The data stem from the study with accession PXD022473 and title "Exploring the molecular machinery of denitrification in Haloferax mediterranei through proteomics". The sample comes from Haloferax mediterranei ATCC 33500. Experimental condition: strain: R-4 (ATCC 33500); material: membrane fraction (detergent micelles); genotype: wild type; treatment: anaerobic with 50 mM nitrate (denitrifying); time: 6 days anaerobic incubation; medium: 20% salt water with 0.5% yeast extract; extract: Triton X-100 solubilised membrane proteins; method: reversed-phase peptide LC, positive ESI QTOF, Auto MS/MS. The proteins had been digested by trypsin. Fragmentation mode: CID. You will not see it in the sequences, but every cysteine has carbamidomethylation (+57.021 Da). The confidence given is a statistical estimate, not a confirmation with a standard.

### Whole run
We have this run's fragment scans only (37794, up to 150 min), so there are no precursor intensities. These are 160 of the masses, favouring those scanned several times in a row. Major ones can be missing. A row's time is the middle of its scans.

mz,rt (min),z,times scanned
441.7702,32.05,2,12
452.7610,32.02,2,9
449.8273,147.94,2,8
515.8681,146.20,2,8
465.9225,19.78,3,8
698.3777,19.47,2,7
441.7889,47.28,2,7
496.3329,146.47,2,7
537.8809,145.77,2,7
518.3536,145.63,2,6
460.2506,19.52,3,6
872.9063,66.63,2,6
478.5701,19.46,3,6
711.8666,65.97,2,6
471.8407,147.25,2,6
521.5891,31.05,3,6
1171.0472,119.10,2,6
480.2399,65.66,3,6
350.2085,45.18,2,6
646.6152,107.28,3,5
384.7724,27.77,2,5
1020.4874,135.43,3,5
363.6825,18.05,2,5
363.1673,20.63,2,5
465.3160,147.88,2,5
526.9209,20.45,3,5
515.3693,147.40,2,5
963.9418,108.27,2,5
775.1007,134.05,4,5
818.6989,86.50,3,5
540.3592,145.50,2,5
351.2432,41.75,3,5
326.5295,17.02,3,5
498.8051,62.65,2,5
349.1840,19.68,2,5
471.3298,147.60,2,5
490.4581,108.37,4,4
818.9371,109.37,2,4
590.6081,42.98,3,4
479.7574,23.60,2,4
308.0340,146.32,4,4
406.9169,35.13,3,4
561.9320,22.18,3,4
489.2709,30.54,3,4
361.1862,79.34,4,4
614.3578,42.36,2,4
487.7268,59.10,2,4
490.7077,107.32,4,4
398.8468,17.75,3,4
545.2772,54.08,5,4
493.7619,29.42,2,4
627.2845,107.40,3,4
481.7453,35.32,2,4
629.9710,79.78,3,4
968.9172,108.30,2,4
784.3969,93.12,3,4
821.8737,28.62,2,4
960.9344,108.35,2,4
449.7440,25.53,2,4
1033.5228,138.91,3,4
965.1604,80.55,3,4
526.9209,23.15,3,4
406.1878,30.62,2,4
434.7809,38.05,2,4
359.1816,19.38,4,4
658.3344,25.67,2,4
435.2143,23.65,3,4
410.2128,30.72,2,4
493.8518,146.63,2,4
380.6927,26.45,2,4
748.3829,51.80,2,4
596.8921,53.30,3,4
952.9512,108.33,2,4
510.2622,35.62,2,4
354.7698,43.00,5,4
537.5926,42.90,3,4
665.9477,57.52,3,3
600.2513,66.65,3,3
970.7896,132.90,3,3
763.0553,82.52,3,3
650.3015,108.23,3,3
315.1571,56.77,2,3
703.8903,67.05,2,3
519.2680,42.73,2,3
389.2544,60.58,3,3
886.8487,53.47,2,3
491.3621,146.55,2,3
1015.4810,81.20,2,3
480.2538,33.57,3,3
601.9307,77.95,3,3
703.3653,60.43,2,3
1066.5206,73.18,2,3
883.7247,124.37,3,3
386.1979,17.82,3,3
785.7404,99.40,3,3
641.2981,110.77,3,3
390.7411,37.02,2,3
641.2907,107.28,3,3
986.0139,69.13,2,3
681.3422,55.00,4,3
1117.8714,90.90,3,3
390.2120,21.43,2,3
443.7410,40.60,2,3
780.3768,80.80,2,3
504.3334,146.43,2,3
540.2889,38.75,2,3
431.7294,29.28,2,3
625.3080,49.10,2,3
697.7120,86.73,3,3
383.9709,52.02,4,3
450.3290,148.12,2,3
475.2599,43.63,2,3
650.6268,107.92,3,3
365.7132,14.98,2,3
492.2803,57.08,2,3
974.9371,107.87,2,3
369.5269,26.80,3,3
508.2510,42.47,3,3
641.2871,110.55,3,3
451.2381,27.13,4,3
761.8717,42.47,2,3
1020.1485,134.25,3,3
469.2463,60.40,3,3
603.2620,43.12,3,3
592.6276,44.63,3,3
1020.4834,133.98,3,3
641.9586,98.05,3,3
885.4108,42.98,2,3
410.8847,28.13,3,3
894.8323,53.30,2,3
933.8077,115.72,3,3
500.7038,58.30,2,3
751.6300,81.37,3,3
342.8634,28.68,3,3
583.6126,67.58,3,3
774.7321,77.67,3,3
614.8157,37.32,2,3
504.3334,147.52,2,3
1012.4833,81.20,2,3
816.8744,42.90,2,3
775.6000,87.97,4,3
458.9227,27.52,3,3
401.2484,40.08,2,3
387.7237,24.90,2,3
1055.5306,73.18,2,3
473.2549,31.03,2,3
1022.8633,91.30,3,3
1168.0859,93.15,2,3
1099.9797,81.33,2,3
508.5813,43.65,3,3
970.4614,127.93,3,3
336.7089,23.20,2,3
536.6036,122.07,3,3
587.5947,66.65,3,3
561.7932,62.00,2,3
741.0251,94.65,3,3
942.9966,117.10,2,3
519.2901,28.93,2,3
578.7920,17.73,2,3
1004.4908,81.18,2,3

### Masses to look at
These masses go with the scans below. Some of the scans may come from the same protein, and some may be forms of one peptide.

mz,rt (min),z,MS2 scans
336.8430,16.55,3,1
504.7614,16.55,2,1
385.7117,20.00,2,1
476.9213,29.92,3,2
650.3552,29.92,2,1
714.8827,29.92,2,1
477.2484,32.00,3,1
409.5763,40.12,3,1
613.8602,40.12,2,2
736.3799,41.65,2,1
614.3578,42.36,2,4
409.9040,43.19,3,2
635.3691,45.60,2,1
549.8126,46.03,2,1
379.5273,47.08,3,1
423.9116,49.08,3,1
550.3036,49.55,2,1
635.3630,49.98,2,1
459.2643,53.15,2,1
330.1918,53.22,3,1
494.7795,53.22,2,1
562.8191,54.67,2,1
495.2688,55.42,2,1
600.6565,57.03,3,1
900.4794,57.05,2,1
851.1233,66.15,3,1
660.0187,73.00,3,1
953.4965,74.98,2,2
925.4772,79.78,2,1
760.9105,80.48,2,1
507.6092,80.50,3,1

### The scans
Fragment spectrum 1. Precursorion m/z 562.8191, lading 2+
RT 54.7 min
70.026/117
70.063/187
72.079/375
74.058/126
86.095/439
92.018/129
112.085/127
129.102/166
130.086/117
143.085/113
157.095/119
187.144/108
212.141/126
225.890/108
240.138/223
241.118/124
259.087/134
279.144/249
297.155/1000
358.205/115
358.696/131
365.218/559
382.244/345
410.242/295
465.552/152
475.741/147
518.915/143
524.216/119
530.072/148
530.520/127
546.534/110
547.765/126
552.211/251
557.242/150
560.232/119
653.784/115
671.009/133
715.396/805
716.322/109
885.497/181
Candidate: no reliable match

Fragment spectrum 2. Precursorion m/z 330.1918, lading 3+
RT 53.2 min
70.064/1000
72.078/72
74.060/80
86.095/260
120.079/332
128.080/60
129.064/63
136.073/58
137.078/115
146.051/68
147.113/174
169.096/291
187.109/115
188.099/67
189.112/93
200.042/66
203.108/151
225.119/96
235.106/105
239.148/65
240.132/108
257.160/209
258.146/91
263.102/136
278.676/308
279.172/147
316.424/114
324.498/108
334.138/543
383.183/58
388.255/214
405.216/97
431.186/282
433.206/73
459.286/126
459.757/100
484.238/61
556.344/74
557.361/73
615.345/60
Candidate: AFDVPAIQK
Confidence: 90%
Fragment ions:
  70.06 immonium P
  72.08 immonium V
  74.06 y1^2
  86.10 immonium L/I
  120.08 immonium F
  147.11 y1
  169.10 internal PA
  235.11 internal FD-CO
  257.16 y2-H2O
  258.15 y2-NH3
  263.10 internal FD
  278.68 y5^2
  334.14 b3
  388.26 y3
  433.21 b4
  459.29 y4
  556.34 y5

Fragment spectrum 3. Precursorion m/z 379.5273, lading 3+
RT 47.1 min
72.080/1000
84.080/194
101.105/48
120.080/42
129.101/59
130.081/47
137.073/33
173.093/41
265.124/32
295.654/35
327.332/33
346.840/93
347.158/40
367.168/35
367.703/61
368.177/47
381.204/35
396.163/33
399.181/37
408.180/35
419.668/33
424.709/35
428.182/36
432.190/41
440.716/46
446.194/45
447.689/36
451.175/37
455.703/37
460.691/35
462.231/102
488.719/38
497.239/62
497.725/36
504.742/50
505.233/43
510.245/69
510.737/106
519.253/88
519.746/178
Candidate: unknown

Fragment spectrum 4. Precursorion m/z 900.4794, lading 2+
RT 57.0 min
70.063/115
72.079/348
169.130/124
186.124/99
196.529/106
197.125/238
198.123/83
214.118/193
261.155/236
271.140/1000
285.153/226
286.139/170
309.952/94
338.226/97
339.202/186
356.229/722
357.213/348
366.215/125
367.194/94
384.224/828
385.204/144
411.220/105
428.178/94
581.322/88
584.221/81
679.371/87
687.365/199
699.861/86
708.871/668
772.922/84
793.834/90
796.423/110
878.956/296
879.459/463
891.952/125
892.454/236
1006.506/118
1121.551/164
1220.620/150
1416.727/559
Candidate: VNGIPVVDGTK[+43.0058]ESSLNK
Confidence: 35%
Alternatives: none of these [65%]
Fragment ions:
  70.06 immonium P
  72.08 immonium V
  186.12 a2
  214.12 b2
  261.16 y2
  271.14 b3
  285.15 internal NGI
  356.23 y3-H2O
  357.21 y3-NH3
  366.22 b4-H2O
  367.19 b4-NH3
  384.22 b4
  699.86 y13-H2O^2
  708.87 y13^2
  891.95 parent-NH3^2
  892.45 parent-NH3^2+i
  1006.51 y9
  1121.55 y10
  1220.62 y11
  1416.73 y13

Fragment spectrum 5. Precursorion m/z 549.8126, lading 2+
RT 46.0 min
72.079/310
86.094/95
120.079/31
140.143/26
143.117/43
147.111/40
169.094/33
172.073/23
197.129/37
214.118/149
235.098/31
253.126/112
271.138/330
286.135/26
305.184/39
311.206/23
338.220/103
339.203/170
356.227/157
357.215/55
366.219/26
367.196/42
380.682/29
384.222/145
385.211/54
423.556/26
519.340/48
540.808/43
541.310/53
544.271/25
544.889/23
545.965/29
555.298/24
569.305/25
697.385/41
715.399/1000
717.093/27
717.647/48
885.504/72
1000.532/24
Candidate: VNGIPVVDGTK
Confidence: 99%
Fragment ions:
  72.08 immonium V
  86.09 immonium L/I
  147.11 y1
  172.07 internal NG
  197.13 internal PV
  214.12 b2
  253.13 b3-H2O
  271.14 b3
  305.18 y3
  356.23 a4
  366.22 b4-H2O
  367.20 b4-NH3
  384.22 b4
  540.81 parent-H2O^2
  541.31 parent-H2O^2+i
  697.39 y7-H2O
  715.40 y7
  885.50 y9

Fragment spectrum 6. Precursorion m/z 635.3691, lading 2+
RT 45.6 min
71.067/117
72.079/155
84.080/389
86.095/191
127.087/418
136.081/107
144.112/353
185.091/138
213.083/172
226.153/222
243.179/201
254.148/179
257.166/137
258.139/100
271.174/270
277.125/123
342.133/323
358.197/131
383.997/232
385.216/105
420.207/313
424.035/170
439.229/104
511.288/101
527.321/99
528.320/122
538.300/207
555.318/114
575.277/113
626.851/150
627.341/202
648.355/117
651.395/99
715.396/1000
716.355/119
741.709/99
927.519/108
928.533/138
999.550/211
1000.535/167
Candidate: unidentified

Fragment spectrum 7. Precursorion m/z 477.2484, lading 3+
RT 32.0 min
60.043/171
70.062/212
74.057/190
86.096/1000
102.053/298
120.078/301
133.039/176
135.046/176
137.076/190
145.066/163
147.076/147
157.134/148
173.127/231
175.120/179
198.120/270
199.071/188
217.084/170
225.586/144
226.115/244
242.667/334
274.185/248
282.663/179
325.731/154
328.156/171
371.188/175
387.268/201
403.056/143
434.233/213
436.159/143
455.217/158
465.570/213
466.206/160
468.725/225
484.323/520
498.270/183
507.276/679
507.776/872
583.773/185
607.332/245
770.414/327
Candidate: ESSLN[+0.9840]KGDNPIVR
Confidence: 95%
Fragment ions:
  86.10 immonium L/I
  102.05 a1
  175.12 y1
  199.07 b2-H2O
  217.08 b2
  242.67 y4^2
  274.19 y2
  387.27 y3
  434.23 y12^3
  484.32 y4
  498.27 y9-H2O^2
  507.28 y9^2
  607.33 y11^2
  770.41 y7

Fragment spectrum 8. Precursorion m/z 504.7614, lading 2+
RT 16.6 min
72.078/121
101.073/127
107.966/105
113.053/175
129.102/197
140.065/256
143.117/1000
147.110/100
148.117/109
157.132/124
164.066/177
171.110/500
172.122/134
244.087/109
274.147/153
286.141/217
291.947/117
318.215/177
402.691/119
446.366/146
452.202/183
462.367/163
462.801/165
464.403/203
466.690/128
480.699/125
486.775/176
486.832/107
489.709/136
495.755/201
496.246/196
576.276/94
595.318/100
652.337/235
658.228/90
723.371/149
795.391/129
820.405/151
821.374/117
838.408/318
Candidate: AVDAGNYK[+43.0058]K
Confidence: 90%
Fragment ions:
  72.08 immonium V
  129.10 y1-H2O
  143.12 a2
  147.11 y1
  171.11 b2
  286.14 b3
  318.22 y2
  495.76 parent-H2O^2
  496.25 parent-NH3^2
  595.32 y4
  652.34 y5
  723.37 y6
  820.41 y7-H2O
  821.37 y7-NH3
  838.41 y7

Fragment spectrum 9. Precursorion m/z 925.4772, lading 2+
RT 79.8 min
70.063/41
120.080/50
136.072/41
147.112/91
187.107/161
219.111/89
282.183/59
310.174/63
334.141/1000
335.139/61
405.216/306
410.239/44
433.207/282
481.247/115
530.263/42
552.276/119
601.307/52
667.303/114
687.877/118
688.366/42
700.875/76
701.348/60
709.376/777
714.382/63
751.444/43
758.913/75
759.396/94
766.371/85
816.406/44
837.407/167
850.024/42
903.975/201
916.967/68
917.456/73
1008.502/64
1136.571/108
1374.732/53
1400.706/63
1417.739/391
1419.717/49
Compared with scan 2, this peptide measures about 861.39 Da heavier. The peaks in common include that scan's b3, b4 and y1. Moved by the same mass, divided by the ion's charge: scan 2's y5 to 1417.74 (y13 here), y5^2 to 709.38 (y13^2 here).
Candidate: AFDVPAIQK[+43.0058]AVDAGNYK
Confidence: 90%
Fragment ions:
  70.06 immonium P
  120.08 immonium F
  147.11 y1
  219.11 b2
  282.18 internal PAI
  310.17 y2
  334.14 b3
  410.24 internal PAIQ
  433.21 b4
  481.25 y4
  530.26 b5
  552.28 y5
  601.31 b6
  667.30 y6
  700.88 y13-NH3^2
  709.38 y13^2
  714.38 b7
  758.91 y14^2
  766.37 y7
  837.41 y8
  916.97 parent-NH3^2
  1008.50 y9
  1136.57 y10
  1400.71 y13-NH3
  1417.74 y13

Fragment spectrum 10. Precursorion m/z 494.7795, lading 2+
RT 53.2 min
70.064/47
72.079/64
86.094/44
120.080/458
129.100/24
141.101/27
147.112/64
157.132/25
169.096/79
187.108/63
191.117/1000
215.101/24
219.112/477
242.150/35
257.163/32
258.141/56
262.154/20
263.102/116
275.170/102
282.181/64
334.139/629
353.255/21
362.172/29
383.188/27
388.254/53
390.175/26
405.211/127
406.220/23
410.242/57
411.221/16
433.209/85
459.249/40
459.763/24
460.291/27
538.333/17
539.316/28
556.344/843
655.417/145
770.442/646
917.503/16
Same neutral mass as scan 2, at another charge and at about the same time. The peaks in common include scan 2's b3, b4, y1, y3 and y5.
Candidate: AFDVPAIQK
Confidence: 99%
Fragment ions:
  70.06 immonium P
  72.08 immonium V
  86.09 immonium L/I
  120.08 immonium F
  129.10 y1-H2O
  141.10 internal PA-CO
  147.11 y1
  169.10 internal PA
  187.11 internal DV-CO
  191.12 a2
  215.10 internal DV
  219.11 b2
  242.15 internal IQ
  258.14 y2-NH3
  263.10 internal FD
  275.17 y2
  282.18 internal PAI
  334.14 b3
  362.17 internal FDV
  388.25 y3
  405.21 a4
  410.24 internal PAIQ
  433.21 b4
  459.25 y8^2
  539.32 y5-NH3
  556.34 y5
  655.42 y6
  770.44 y7
  917.50 y8

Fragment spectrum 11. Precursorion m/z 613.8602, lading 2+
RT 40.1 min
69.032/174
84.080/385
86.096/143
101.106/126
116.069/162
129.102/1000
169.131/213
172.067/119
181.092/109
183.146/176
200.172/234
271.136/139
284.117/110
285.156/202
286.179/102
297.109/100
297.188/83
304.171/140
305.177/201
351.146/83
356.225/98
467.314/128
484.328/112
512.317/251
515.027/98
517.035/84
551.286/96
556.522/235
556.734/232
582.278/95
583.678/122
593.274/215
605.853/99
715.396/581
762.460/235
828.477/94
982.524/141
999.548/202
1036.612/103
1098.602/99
Relative to scan 5, this peptide measures about 128.10 Da heavier. Shared peaks include that scan's y3 and y7. Shifted by that mass: scan 5's b4 to 512.32 (b5 here).
Candidate: KVNGIPVVDGTK
Confidence: 90%
Fragment ions:
  84.08 immonium K-NH3
  86.10 immonium L/I
  101.11 a1
  129.10 y1-H2O
  200.17 a2
  285.16 internal NGI
  305.18 y3
  512.32 b5
  715.40 y7
  828.48 y8
  982.52 y10-NH3
  999.55 y10
  1098.60 y11

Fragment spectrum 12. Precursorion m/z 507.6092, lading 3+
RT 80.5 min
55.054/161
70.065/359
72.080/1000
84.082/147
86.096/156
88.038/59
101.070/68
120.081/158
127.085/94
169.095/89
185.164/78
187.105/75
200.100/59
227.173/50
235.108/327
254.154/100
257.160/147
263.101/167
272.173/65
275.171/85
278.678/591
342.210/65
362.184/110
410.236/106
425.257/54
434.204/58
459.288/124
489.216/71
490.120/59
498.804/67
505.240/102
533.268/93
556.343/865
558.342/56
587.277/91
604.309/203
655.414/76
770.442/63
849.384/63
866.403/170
Against scan 2, the neutral mass is about 532.25 Da heavier. The peaks in common include scan 2's y4, y5 and y5^2. Moved by the same mass: scan 2's b3 to 866.40 (b7 here).
Candidate: DFVK[+43.0058]AFDVPAIQK
Confidence: 85%
Alternatives: none of these [15%]
Fragment ions:
  70.07 immonium P
  72.08 immonium V
  84.08 immonium K-NH3
  86.10 immonium L/I
  88.04 a1
  101.07 immonium Q
  120.08 immonium F
  169.10 internal PA
  235.11 a2
  257.16 y2-H2O
  263.10 b2
  275.17 y2
  278.68 y5^2
  410.24 internal PAIQ
  459.29 y4
  505.24 internal K[+43.0058]AFD
  533.27 b4
  556.34 y5
  587.28 b5-NH3
  604.31 b5
  655.41 y6
  770.44 y7
  849.38 b7-NH3
  866.40 b7

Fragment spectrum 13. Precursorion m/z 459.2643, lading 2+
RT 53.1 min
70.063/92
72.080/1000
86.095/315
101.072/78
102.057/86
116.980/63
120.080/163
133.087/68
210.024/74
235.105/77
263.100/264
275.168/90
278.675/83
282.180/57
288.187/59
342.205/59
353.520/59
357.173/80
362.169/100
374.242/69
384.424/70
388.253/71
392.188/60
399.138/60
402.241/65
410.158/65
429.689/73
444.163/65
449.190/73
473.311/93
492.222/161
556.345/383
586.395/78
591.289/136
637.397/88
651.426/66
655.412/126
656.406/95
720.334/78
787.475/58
Compared with scan 10, the neutral mass is about 71.03 Da lighter. Recurring here: that scan's y2, y3, y5 and y6. Shifted by that mass: that scan's b4 to 362.17 (b3 here).
Candidate: FDVPAIQK
Confidence: 80%
Alternatives: none of these [20%]
Fragment ions:
  70.06 immonium P
  72.08 immonium V
  86.10 immonium L/I
  120.08 immonium F
  235.11 a2
  263.10 b2
  275.17 y2
  278.68 y5^2
  282.18 internal PAI
  362.17 b3
  388.25 y3
  556.35 y5
  655.41 y6

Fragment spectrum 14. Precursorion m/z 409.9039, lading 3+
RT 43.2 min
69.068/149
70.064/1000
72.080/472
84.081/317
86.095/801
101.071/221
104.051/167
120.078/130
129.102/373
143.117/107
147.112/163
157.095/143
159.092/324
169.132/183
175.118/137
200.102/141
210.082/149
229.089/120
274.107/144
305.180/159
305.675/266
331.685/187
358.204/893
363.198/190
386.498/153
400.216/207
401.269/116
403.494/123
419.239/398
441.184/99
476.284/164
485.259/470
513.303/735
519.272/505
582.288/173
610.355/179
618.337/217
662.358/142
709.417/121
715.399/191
Relative to scan 11, this peptide measures about 0.98 Da heavier. Shared peaks include scan 11's y3 and y7. Shifted by that mass: that scan's b5 to 513.30.
Candidate: KVN[+0.9840]GIPVVDGTK
Confidence: 95%
Fragment ions:
  70.06 immonium P
  72.08 immonium V
  84.08 immonium K-NH3
  86.10 immonium L/I
  129.10 y1-H2O
  147.11 y1
  305.18 y3
  358.20 y7^2
  400.22 b4
  513.30 b5
  519.27 y5
  610.36 b6
  618.34 y6
  709.42 b7
  715.40 y7

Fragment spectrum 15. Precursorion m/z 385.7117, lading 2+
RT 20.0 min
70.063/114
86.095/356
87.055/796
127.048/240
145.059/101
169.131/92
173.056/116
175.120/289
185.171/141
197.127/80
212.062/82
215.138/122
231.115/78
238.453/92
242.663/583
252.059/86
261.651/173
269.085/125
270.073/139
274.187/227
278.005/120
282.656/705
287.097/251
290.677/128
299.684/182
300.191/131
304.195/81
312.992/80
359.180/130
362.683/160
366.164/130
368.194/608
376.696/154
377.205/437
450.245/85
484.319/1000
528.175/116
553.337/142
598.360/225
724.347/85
Relative to scan 7, this peptide measures about 659.31 Da lighter. Shared peaks include scan 7's y1, y2, y4 and y4^2.
Candidate: GDNPIVR
Confidence: 85%
Alternatives: none of these [15%]
Fragment ions:
  70.06 immonium P
  86.10 immonium L/I
  87.06 immonium N
  145.06 a2
  173.06 b2
  175.12 y1
  242.66 y4^2
  269.09 b3-H2O
  270.07 b3-NH3
  274.19 y2
  287.10 b3
  299.68 y5^2
  376.70 parent-H2O^2
  484.32 y4
  598.36 y5

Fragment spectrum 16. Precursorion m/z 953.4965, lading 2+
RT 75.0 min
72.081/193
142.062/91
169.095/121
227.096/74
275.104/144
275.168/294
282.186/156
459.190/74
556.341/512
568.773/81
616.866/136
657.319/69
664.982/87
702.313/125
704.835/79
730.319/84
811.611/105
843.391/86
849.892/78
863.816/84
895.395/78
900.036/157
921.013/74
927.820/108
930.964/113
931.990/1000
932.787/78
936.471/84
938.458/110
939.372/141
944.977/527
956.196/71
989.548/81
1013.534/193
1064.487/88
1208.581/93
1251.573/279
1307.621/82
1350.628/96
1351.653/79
Candidate: NDRDFVK[+43.0058]AFDVPAIQK
Confidence: 35%
Alternatives: none of these [65%]
Fragment ions:
  72.08 immonium V
  275.17 y2
  556.34 y5
  568.77 b9^2
  730.32 b6-NH3
  944.98 parent-NH3^2
  1251.57 b10
  1350.63 b11

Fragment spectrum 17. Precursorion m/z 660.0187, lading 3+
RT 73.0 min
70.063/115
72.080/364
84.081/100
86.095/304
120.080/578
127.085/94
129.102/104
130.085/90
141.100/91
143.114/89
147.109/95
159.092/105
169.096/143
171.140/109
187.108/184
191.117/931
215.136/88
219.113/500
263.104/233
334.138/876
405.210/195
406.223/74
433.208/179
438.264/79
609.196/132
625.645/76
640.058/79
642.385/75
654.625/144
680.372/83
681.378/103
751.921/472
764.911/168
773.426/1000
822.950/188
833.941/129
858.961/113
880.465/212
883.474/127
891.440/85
Candidate: AFDVPAIQK[+43.0058]AVDAGNYKK
Confidence: 25%
Alternatives: none of these [75%]
Fragment ions:
  70.06 immonium P
  72.08 immonium V
  84.08 immonium K-NH3
  86.10 immonium L/I
  120.08 immonium F
  129.10 y1-H2O
  130.09 y1-NH3
  169.10 internal PA
  191.12 a2
  219.11 b2
  263.10 internal FD
  334.14 b3
  405.21 a4
  433.21 b4
  438.26 y3
  680.37 y6
  764.91 y14-NH3^2
  773.43 y14^2
  822.95 y15^2
  880.47 y16^2

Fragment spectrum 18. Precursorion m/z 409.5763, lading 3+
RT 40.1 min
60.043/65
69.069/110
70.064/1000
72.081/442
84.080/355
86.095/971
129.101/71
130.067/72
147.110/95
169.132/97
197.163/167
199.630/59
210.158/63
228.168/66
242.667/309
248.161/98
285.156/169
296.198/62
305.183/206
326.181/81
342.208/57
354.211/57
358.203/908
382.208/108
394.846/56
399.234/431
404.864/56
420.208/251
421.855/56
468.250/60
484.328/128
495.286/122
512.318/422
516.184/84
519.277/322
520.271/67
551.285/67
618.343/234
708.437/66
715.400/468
Same neutral mass as scan 11, in a different charge state and at about the same time. Recurring here: that scan's b5, y3 and y7.
Candidate: KVNGIPVVDGTK
Confidence: 99%
Fragment ions:
  70.06 immonium P
  72.08 immonium V
  84.08 immonium K-NH3
  86.10 immonium L/I
  129.10 y1-H2O
  147.11 y1
  210.16 b2-H2O
  228.17 b2
  248.16 y2
  285.16 internal NGI
  296.20 internal PVV
  305.18 y3
  342.21 b3
  358.20 y7^2
  382.21 b4-NH3
  399.23 b4
  420.21 y4
  495.29 b5-NH3
  512.32 b5
  519.28 y5
  618.34 y6
  708.44 b7
  715.40 y7

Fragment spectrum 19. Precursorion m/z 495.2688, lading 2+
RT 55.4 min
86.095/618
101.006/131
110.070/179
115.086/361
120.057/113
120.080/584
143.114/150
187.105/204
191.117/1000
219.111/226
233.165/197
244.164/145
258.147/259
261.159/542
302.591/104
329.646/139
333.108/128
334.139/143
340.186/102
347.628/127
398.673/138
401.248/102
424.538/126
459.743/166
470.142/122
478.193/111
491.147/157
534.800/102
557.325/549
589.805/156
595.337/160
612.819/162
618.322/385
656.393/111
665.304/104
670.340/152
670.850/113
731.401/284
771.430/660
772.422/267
Compared with scan 10, the neutral mass is about 0.98 Da heavier. The peaks in common include that scan's b2 and b3. Shifted by that mass, divided by the ion's charge: that scan's y5 to 557.33, y6 to 656.39, y7 to 771.43, y8^2 to 459.74.
Candidate: AFDVPAIQ[+0.9840]K
Confidence: 90%
Fragment ions:
  86.10 immonium L/I
  120.08 immonium F
  191.12 a2
  219.11 b2
  334.14 b3
  459.74 y8^2
  557.33 y5
  656.39 y6
  771.43 y7

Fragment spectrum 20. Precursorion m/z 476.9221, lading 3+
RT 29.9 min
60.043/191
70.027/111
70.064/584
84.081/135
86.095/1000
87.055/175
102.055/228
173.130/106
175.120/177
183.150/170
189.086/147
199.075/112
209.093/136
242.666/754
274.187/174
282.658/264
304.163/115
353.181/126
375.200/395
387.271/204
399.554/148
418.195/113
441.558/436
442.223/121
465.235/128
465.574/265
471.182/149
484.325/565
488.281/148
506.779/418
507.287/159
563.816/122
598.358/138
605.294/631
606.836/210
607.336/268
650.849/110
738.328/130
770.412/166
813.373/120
Against scan 7, the neutral mass is about 0.98 Da lighter. Shared peaks include that scan's y1, y2, y3, y4, y4^2 and y7. Moved by the same mass, divided by the ion's charge: that scan's y9^2 to 506.78, y11^2 to 606.84.
Candidate: ESSLNKGDNPIVR
Confidence: 99%
Fragment ions:
  60.04 immonium S
  70.06 immonium P
  84.08 immonium K-NH3
  86.10 immonium L/I
  87.06 immonium N
  102.06 a1
  175.12 y1
  189.09 a2
  199.08 b2-H2O
  242.67 y4^2
  274.19 y2
  387.27 y3
  484.33 y4
  506.78 y9^2
  598.36 y5
  606.84 y11^2
  607.34 y11^2+i
  770.41 y7
  813.37 b8-H2O

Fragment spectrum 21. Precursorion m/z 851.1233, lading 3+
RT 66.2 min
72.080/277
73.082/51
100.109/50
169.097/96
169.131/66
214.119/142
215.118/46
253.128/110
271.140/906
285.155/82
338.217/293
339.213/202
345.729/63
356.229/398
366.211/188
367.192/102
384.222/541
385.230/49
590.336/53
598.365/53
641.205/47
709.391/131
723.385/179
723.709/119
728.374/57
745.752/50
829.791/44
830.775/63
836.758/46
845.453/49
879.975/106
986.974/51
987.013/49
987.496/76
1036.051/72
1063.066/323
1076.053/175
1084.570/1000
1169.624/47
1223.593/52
Candidate: VNGIPVVDGTK[+43.0058]ESSLNKGDNPIVR
Confidence: 25%
Alternatives: VNGIPVVDGTKESSLNK[+43.0058]GDNPIVR [5%]; none of these [70%]
Too few site-determining ions to place the modification firmly.
Fragment ions, assuming the first:
  72.08 immonium V
  73.08 immonium V+i
  214.12 b2
  253.13 b3-H2O
  271.14 b3
  285.16 internal NGI
  356.23 a4
  366.21 b4-H2O
  384.22 b4
  598.37 y5
  845.45 parent-NH3^3
  1036.05 y19^2
  1076.05 y20-NH3^2
  1084.57 y20^2
  1169.62 y22^2

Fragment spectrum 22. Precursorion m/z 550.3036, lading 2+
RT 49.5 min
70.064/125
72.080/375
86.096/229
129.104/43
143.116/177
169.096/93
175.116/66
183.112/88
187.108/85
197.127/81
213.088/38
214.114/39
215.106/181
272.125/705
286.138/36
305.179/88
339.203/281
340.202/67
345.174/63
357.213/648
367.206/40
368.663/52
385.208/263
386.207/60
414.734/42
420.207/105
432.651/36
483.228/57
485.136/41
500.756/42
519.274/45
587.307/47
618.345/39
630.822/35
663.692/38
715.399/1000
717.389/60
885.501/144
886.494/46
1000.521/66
Against scan 5, this peptide measures about 0.98 Da heavier. Shared peaks include that scan's y3, y7 and y9. Moved by the same mass: scan 5's b2 to 215.11, b3 to 272.13, b4 to 385.21.
Candidate: VN[+0.9840]GIPVVDGTK
Confidence: 99%
Fragment ions:
  70.06 immonium P
  72.08 immonium V
  86.10 immonium L/I
  187.11 a2
  197.13 internal PV
  215.11 b2
  272.13 b3
  286.14 internal N[+0.9840]GI
  305.18 y3
  357.21 a4
  385.21 b4
  420.21 y4
  519.27 y5
  618.35 y6
  715.40 y7
  885.50 y9
  1000.52 y10

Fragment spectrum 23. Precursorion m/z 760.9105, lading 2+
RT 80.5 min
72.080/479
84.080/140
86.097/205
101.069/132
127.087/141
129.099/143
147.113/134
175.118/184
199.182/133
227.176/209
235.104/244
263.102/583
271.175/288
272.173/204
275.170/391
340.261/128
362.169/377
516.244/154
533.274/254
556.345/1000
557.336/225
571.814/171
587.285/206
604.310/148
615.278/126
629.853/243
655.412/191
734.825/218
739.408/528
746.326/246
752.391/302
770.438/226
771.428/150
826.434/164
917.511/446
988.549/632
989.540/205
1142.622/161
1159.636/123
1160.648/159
The same neutral mass as scan 12, in a different charge state and at about the same time. Shared peaks include that scan's b2, b4, b5, y2, y5, y6 and y7.
Candidate: DFVK[+43.0058]AFDVPAIQK
Confidence: 90%
Fragment ions:
  72.08 immonium V
  84.08 immonium K-NH3
  86.10 immonium L/I
  101.07 immonium Q
  147.11 y1
  235.10 a2
  263.10 b2
  271.18 internal VK[+43.0058]
  275.17 y2
  362.17 b3
  516.24 b4-NH3
  533.27 b4
  556.35 y5
  571.81 y10-NH3^2
  587.29 b5-NH3
  604.31 b5
  629.85 y11^2
  655.41 y6
  752.39 parent-NH3^2
  770.44 y7
  917.51 y8
  988.55 y9
  1142.62 y10-NH3
  1159.64 y10
  1160.65 y10+i

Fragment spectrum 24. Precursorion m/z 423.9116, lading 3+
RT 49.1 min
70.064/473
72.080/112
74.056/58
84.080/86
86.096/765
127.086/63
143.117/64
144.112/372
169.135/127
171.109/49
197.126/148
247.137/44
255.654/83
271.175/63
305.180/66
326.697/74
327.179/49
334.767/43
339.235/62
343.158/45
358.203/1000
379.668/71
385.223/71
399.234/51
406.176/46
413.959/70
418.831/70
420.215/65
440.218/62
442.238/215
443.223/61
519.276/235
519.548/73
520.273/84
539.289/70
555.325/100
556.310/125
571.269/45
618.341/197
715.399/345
Relative to scan 18, this peptide measures about 43.01 Da heavier. The peaks in common include scan 18's y3, y4, y5, y6, y7 and y7^2. Moved by the same mass: scan 18's b2 to 271.18, b3 to 385.22, b4 to 442.24, b5 to 555.33.
Candidate: K[+43.0058]VNGIPVVDGTK
Confidence: 75%
Alternatives: [+43.0058]-KVNGIPVVDGTK [15%]
Too few site-determining ions to place the modification firmly.
Fragment ions, assuming the first:
  70.06 immonium P
  72.08 immonium V
  84.08 immonium K-NH3
  86.10 immonium L/I
  127.09 b2-H2O^2
  144.11 a1
  271.18 b2
  305.18 y3
  326.70 b6^2
  358.20 y7^2
  385.22 b3
  420.22 y4
  442.24 b4
  519.28 y5
  555.33 b5
  618.34 y6
  715.40 y7

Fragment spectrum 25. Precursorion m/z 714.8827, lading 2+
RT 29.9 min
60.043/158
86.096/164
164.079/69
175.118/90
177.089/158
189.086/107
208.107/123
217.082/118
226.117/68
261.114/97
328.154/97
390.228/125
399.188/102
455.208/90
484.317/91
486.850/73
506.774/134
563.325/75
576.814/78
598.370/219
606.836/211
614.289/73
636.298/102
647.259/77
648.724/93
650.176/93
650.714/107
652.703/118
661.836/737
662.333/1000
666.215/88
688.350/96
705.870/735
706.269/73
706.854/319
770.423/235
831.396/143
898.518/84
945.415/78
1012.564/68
The same neutral mass as scan 20, at another charge and at about the same time. Recurring here: scan 20's y1, y4, y5, y7, y9^2 and y11^2.
Candidate: ESSLNKGDNPIVR
Confidence: 99%
Fragment ions:
  86.10 immonium L/I
  175.12 y1
  189.09 a2
  217.08 b2
  399.19 b4-H2O
  484.32 y4
  506.77 y9^2
  563.33 y10^2
  598.37 y5
  606.84 y11^2
  705.87 parent-H2O^2
  770.42 y7
  831.40 b8
  898.52 y8
  945.42 b9
  1012.56 y9

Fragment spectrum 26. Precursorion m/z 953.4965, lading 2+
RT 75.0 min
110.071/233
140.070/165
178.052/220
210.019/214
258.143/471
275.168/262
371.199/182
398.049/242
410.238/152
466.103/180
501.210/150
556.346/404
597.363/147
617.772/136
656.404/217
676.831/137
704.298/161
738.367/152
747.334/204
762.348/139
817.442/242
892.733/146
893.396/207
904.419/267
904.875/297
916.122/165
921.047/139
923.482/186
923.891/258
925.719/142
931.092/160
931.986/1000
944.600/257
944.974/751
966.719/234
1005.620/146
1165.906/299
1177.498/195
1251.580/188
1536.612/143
Candidate: NDRDFVK[+43.0058]AFDVPAIQK
Confidence: 35%
Alternatives: none of these [65%]
Fragment ions:
  258.14 y2-NH3
  275.17 y2
  410.24 internal PAIQ
  501.21 b4
  556.35 y5
  617.77 b10-NH3^2
  747.33 b6
  944.97 parent-NH3^2
  1251.58 b10

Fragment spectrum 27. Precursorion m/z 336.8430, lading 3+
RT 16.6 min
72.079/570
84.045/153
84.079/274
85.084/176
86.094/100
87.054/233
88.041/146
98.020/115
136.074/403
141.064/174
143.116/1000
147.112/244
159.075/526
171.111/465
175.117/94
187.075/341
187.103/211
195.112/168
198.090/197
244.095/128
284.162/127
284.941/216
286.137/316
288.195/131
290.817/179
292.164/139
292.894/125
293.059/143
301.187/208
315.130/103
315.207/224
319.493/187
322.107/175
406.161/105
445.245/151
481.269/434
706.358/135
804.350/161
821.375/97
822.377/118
Same neutral mass as scan 8, in a different charge state and at about the same time. Recurring here: scan 8's b2, b3 and y1.
Candidate: AVDAGNYK[+43.0058]K
Confidence: 60%
Alternatives: AVDAGNYKK[+43.0058] [25%]; none of these [15%]
Too few site-determining ions to place the modification firmly.
Fragment ions, assuming the first:
  72.08 immonium V
  87.05 immonium N
  136.07 immonium Y
  143.12 a2
  147.11 y1
  171.11 b2
  244.10 internal DAG
  286.14 b3
  301.19 y2-NH3
  481.27 y3
  706.36 y6-NH3
  821.38 y7-NH3

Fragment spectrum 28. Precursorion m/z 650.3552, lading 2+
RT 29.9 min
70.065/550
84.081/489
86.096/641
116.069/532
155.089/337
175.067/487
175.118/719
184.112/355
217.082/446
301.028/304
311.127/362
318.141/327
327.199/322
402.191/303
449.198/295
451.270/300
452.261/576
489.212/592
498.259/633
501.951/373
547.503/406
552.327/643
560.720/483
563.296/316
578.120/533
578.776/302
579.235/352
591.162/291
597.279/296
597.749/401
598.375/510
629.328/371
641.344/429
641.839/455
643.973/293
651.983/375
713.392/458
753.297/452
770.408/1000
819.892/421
Against scan 25, this peptide measures about 129.06 Da lighter. The peaks in common include that scan's y1, y5 and y7.
Candidate: SSLNKGDNPIVR
Confidence: 65%
Alternatives: none of these [35%]
Fragment ions:
  70.07 immonium P
  84.08 immonium K-NH3
  86.10 immonium L/I
  175.12 y1
  402.19 b4
  498.26 y9-NH3^2
  563.30 b11^2
  598.38 y5
  641.34 parent-H2O^2
  641.84 parent-NH3^2
  713.39 y6
  770.41 y7

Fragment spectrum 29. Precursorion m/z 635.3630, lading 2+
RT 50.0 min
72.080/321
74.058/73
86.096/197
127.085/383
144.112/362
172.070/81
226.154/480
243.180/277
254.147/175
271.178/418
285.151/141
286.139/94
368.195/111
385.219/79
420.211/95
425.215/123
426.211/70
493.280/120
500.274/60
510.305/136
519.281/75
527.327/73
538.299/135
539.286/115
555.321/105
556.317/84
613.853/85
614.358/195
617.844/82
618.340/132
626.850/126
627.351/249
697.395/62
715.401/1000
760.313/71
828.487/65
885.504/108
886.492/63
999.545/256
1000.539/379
Compared with scan 18, this peptide measures about 43.00 Da heavier. The peaks in common include scan 18's y4, y5, y6 and y7. Moved by the same mass: that scan's b2 to 271.18, b3 to 385.22, b5 to 555.32.
Candidate: K[+43.0058]VNGIPVVDGTK
Confidence: 90%
Fragment ions:
  72.08 immonium V
  86.10 immonium L/I
  144.11 a1
  172.07 internal NG
  243.18 a2
  254.15 b2-NH3
  271.18 b2
  368.20 b3-NH3
  385.22 b3
  420.21 y4
  425.22 b4-NH3
  500.27 y10^2
  519.28 y5
  527.33 a5
  538.30 b5-NH3
  555.32 b5
  618.34 y6
  626.85 parent-NH3^2
  697.40 y7-H2O
  715.40 y7
  828.49 y8
  885.50 y9
  999.55 y10

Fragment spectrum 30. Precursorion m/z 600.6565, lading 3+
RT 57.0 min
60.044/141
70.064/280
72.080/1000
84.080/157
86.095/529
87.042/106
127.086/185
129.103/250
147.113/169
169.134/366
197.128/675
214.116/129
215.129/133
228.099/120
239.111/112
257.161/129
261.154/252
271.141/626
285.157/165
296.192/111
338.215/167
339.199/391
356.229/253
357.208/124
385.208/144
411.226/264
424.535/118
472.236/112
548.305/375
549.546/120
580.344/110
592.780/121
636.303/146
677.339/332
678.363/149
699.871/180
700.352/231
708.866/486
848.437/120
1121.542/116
Compared with scan 5, the neutral mass is about 701.34 Da heavier. Recurring here: that scan's b2, b3 and y1.
Candidate: VNGIPVVDGTK[+43.0058]ESSLNK
Confidence: 90%
Fragment ions:
  60.04 immonium S
  70.06 immonium P
  72.08 immonium V
  84.08 immonium K-NH3
  86.10 immonium L/I
  129.10 y1-H2O
  147.11 y1
  169.13 internal PV-CO
  197.13 internal PV
  214.12 b2
  261.15 y2
  271.14 b3
  285.16 internal NGI
  356.23 y3-H2O
  357.21 y3-NH3
  548.31 y5
  580.34 b6
  677.34 y6
  699.87 y13-H2O^2
  700.35 y13-NH3^2
  708.87 y13^2
  848.44 y7
  1121.54 y10

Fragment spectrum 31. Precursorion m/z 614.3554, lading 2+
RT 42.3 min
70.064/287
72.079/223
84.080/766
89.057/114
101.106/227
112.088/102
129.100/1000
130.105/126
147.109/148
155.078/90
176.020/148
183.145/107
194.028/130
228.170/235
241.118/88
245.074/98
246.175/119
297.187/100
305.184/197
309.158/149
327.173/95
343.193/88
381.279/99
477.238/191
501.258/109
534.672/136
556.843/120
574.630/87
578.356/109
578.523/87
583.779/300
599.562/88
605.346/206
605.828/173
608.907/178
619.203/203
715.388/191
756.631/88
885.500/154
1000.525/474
The same neutral mass as scan 14, in a different charge state. Shared peaks include scan 14's y1, y3 and y7.
Candidate: KVN[+0.9840]GIPVVDGTK
Confidence: 55%
Alternatives: none of these [45%]
Fragment ions:
  70.06 immonium P
  72.08 immonium V
  84.08 immonium K-NH3
  101.11 a1
  129.10 y1-H2O
  130.11 y1-H2O+i
  147.11 y1
  228.17 b2
  305.18 y3
  343.19 b3
  501.26 y5-H2O
  605.35 parent-H2O^2
  605.83 parent-NH3^2
  715.39 y7
  885.50 y9
  1000.53 y10

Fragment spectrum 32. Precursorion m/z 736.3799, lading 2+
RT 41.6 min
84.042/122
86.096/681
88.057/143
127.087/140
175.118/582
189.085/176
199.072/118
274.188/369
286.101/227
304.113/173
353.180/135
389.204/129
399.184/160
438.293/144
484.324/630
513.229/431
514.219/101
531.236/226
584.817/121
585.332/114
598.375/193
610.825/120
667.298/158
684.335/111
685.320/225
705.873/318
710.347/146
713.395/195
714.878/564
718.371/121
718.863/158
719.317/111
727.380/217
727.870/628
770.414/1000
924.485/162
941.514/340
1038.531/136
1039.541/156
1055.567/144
Compared with scan 25, this peptide measures about 42.99 Da heavier. The peaks in common include that scan's y1, y4, y5 and y7. Moved by the same mass, divided by the ion's charge: scan 25's y8 to 941.51, y9 to 1055.57, y10^2 to 584.82.
Candidate: ESSLNK[+43.0058]GDNPIVR
Confidence: 90%
Fragment ions:
  86.10 immonium L/I
  175.12 y1
  189.09 a2
  199.07 b2-H2O
  274.19 y2
  286.10 b3-H2O
  304.11 b3
  399.18 b4-H2O
  484.32 y4
  513.23 b5-H2O
  514.22 b5-NH3
  531.24 b5
  584.82 y10^2
  598.38 y5
  684.34 b6-H2O
  685.32 b6-NH3
  713.40 y6
  727.38 parent-H2O^2
  727.87 parent-NH3^2
  770.41 y7
  924.49 y8-NH3
  941.51 y8
  1038.53 y9-NH3
  1039.54 y9-NH3+i
  1055.57 y9

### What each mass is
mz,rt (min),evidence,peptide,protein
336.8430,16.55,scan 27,AVDAGNYK[+43.0058]K (site uncertain),nosZ
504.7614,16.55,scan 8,AVDAGNYK[+43.0058]K,nosZ
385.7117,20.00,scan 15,GDNPIVR,nosZ
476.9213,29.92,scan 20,ESSLNKGDNPIVR,nosZ
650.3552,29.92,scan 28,SSLNKGDNPIVR (uncertain),"nosZ, if the peptide is right"
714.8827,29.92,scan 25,ESSLNKGDNPIVR,nosZ
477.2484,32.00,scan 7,ESSLN[+0.9840]KGDNPIVR,nosZ
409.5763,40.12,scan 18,KVNGIPVVDGTK,nosZ
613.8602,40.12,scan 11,KVNGIPVVDGTK,nosZ
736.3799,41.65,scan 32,ESSLNK[+43.0058]GDNPIVR,nosZ
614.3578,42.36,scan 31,KVN[+0.9840]GIPVVDGTK (uncertain),"nosZ, if the peptide is right"
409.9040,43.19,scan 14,KVN[+0.9840]GIPVVDGTK,nosZ
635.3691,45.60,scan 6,unknown,-
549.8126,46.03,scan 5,VNGIPVVDGTK,nosZ
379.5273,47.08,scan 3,unknown,-
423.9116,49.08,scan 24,K[+43.0058]VNGIPVVDGTK (site uncertain),nosZ
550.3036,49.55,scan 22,VN[+0.9840]GIPVVDGTK,nosZ
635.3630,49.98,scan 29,K[+43.0058]VNGIPVVDGTK,nosZ
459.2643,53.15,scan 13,FDVPAIQK (uncertain),"nosZ, if the peptide is right"
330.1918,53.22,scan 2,AFDVPAIQK,nosZ
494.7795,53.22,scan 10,AFDVPAIQK,nosZ
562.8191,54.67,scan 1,unknown,-
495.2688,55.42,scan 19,AFDVPAIQ[+0.9840]K,nosZ
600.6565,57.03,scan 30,VNGIPVVDGTK[+43.0058]ESSLNK,nosZ
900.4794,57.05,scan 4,VNGIPVVDGTK[+43.0058]ESSLNK (only a guess),"nosZ, if the peptide is right"
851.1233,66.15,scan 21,VNGIPVVDGTK[+43.0058]ESSLNKGDNPIVR (only a guess),"nosZ, if the peptide is right"
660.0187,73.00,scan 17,AFDVPAIQK[+43.0058]AVDAGNYKK (only a guess),"nosZ, if the peptide is right"
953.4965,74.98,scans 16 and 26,NDRDFVK[+43.0058]AFDVPAIQK (only a guess),"nosZ, if the peptide is right"
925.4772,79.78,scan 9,AFDVPAIQK[+43.0058]AVDAGNYK,nosZ
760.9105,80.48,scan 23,DFVK[+43.0058]AFDVPAIQK,nosZ
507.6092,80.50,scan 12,DFVK[+43.0058]AFDVPAIQK,nosZ

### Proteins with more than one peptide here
- Scans 2, 5, 7, 8, 9, 10, 11, 12, 14, 15, 18, 19, 20, 22, 23, 24, 25, 27, 29, 30 and 32: 9 peptides of Nitrous-oxide reductase (nosZ, I3R9L6). These scans cover residues 310-355 of its 670 residues. Scans 4, 13, 16, 17, 21, 26, 28 and 31 may belong here too.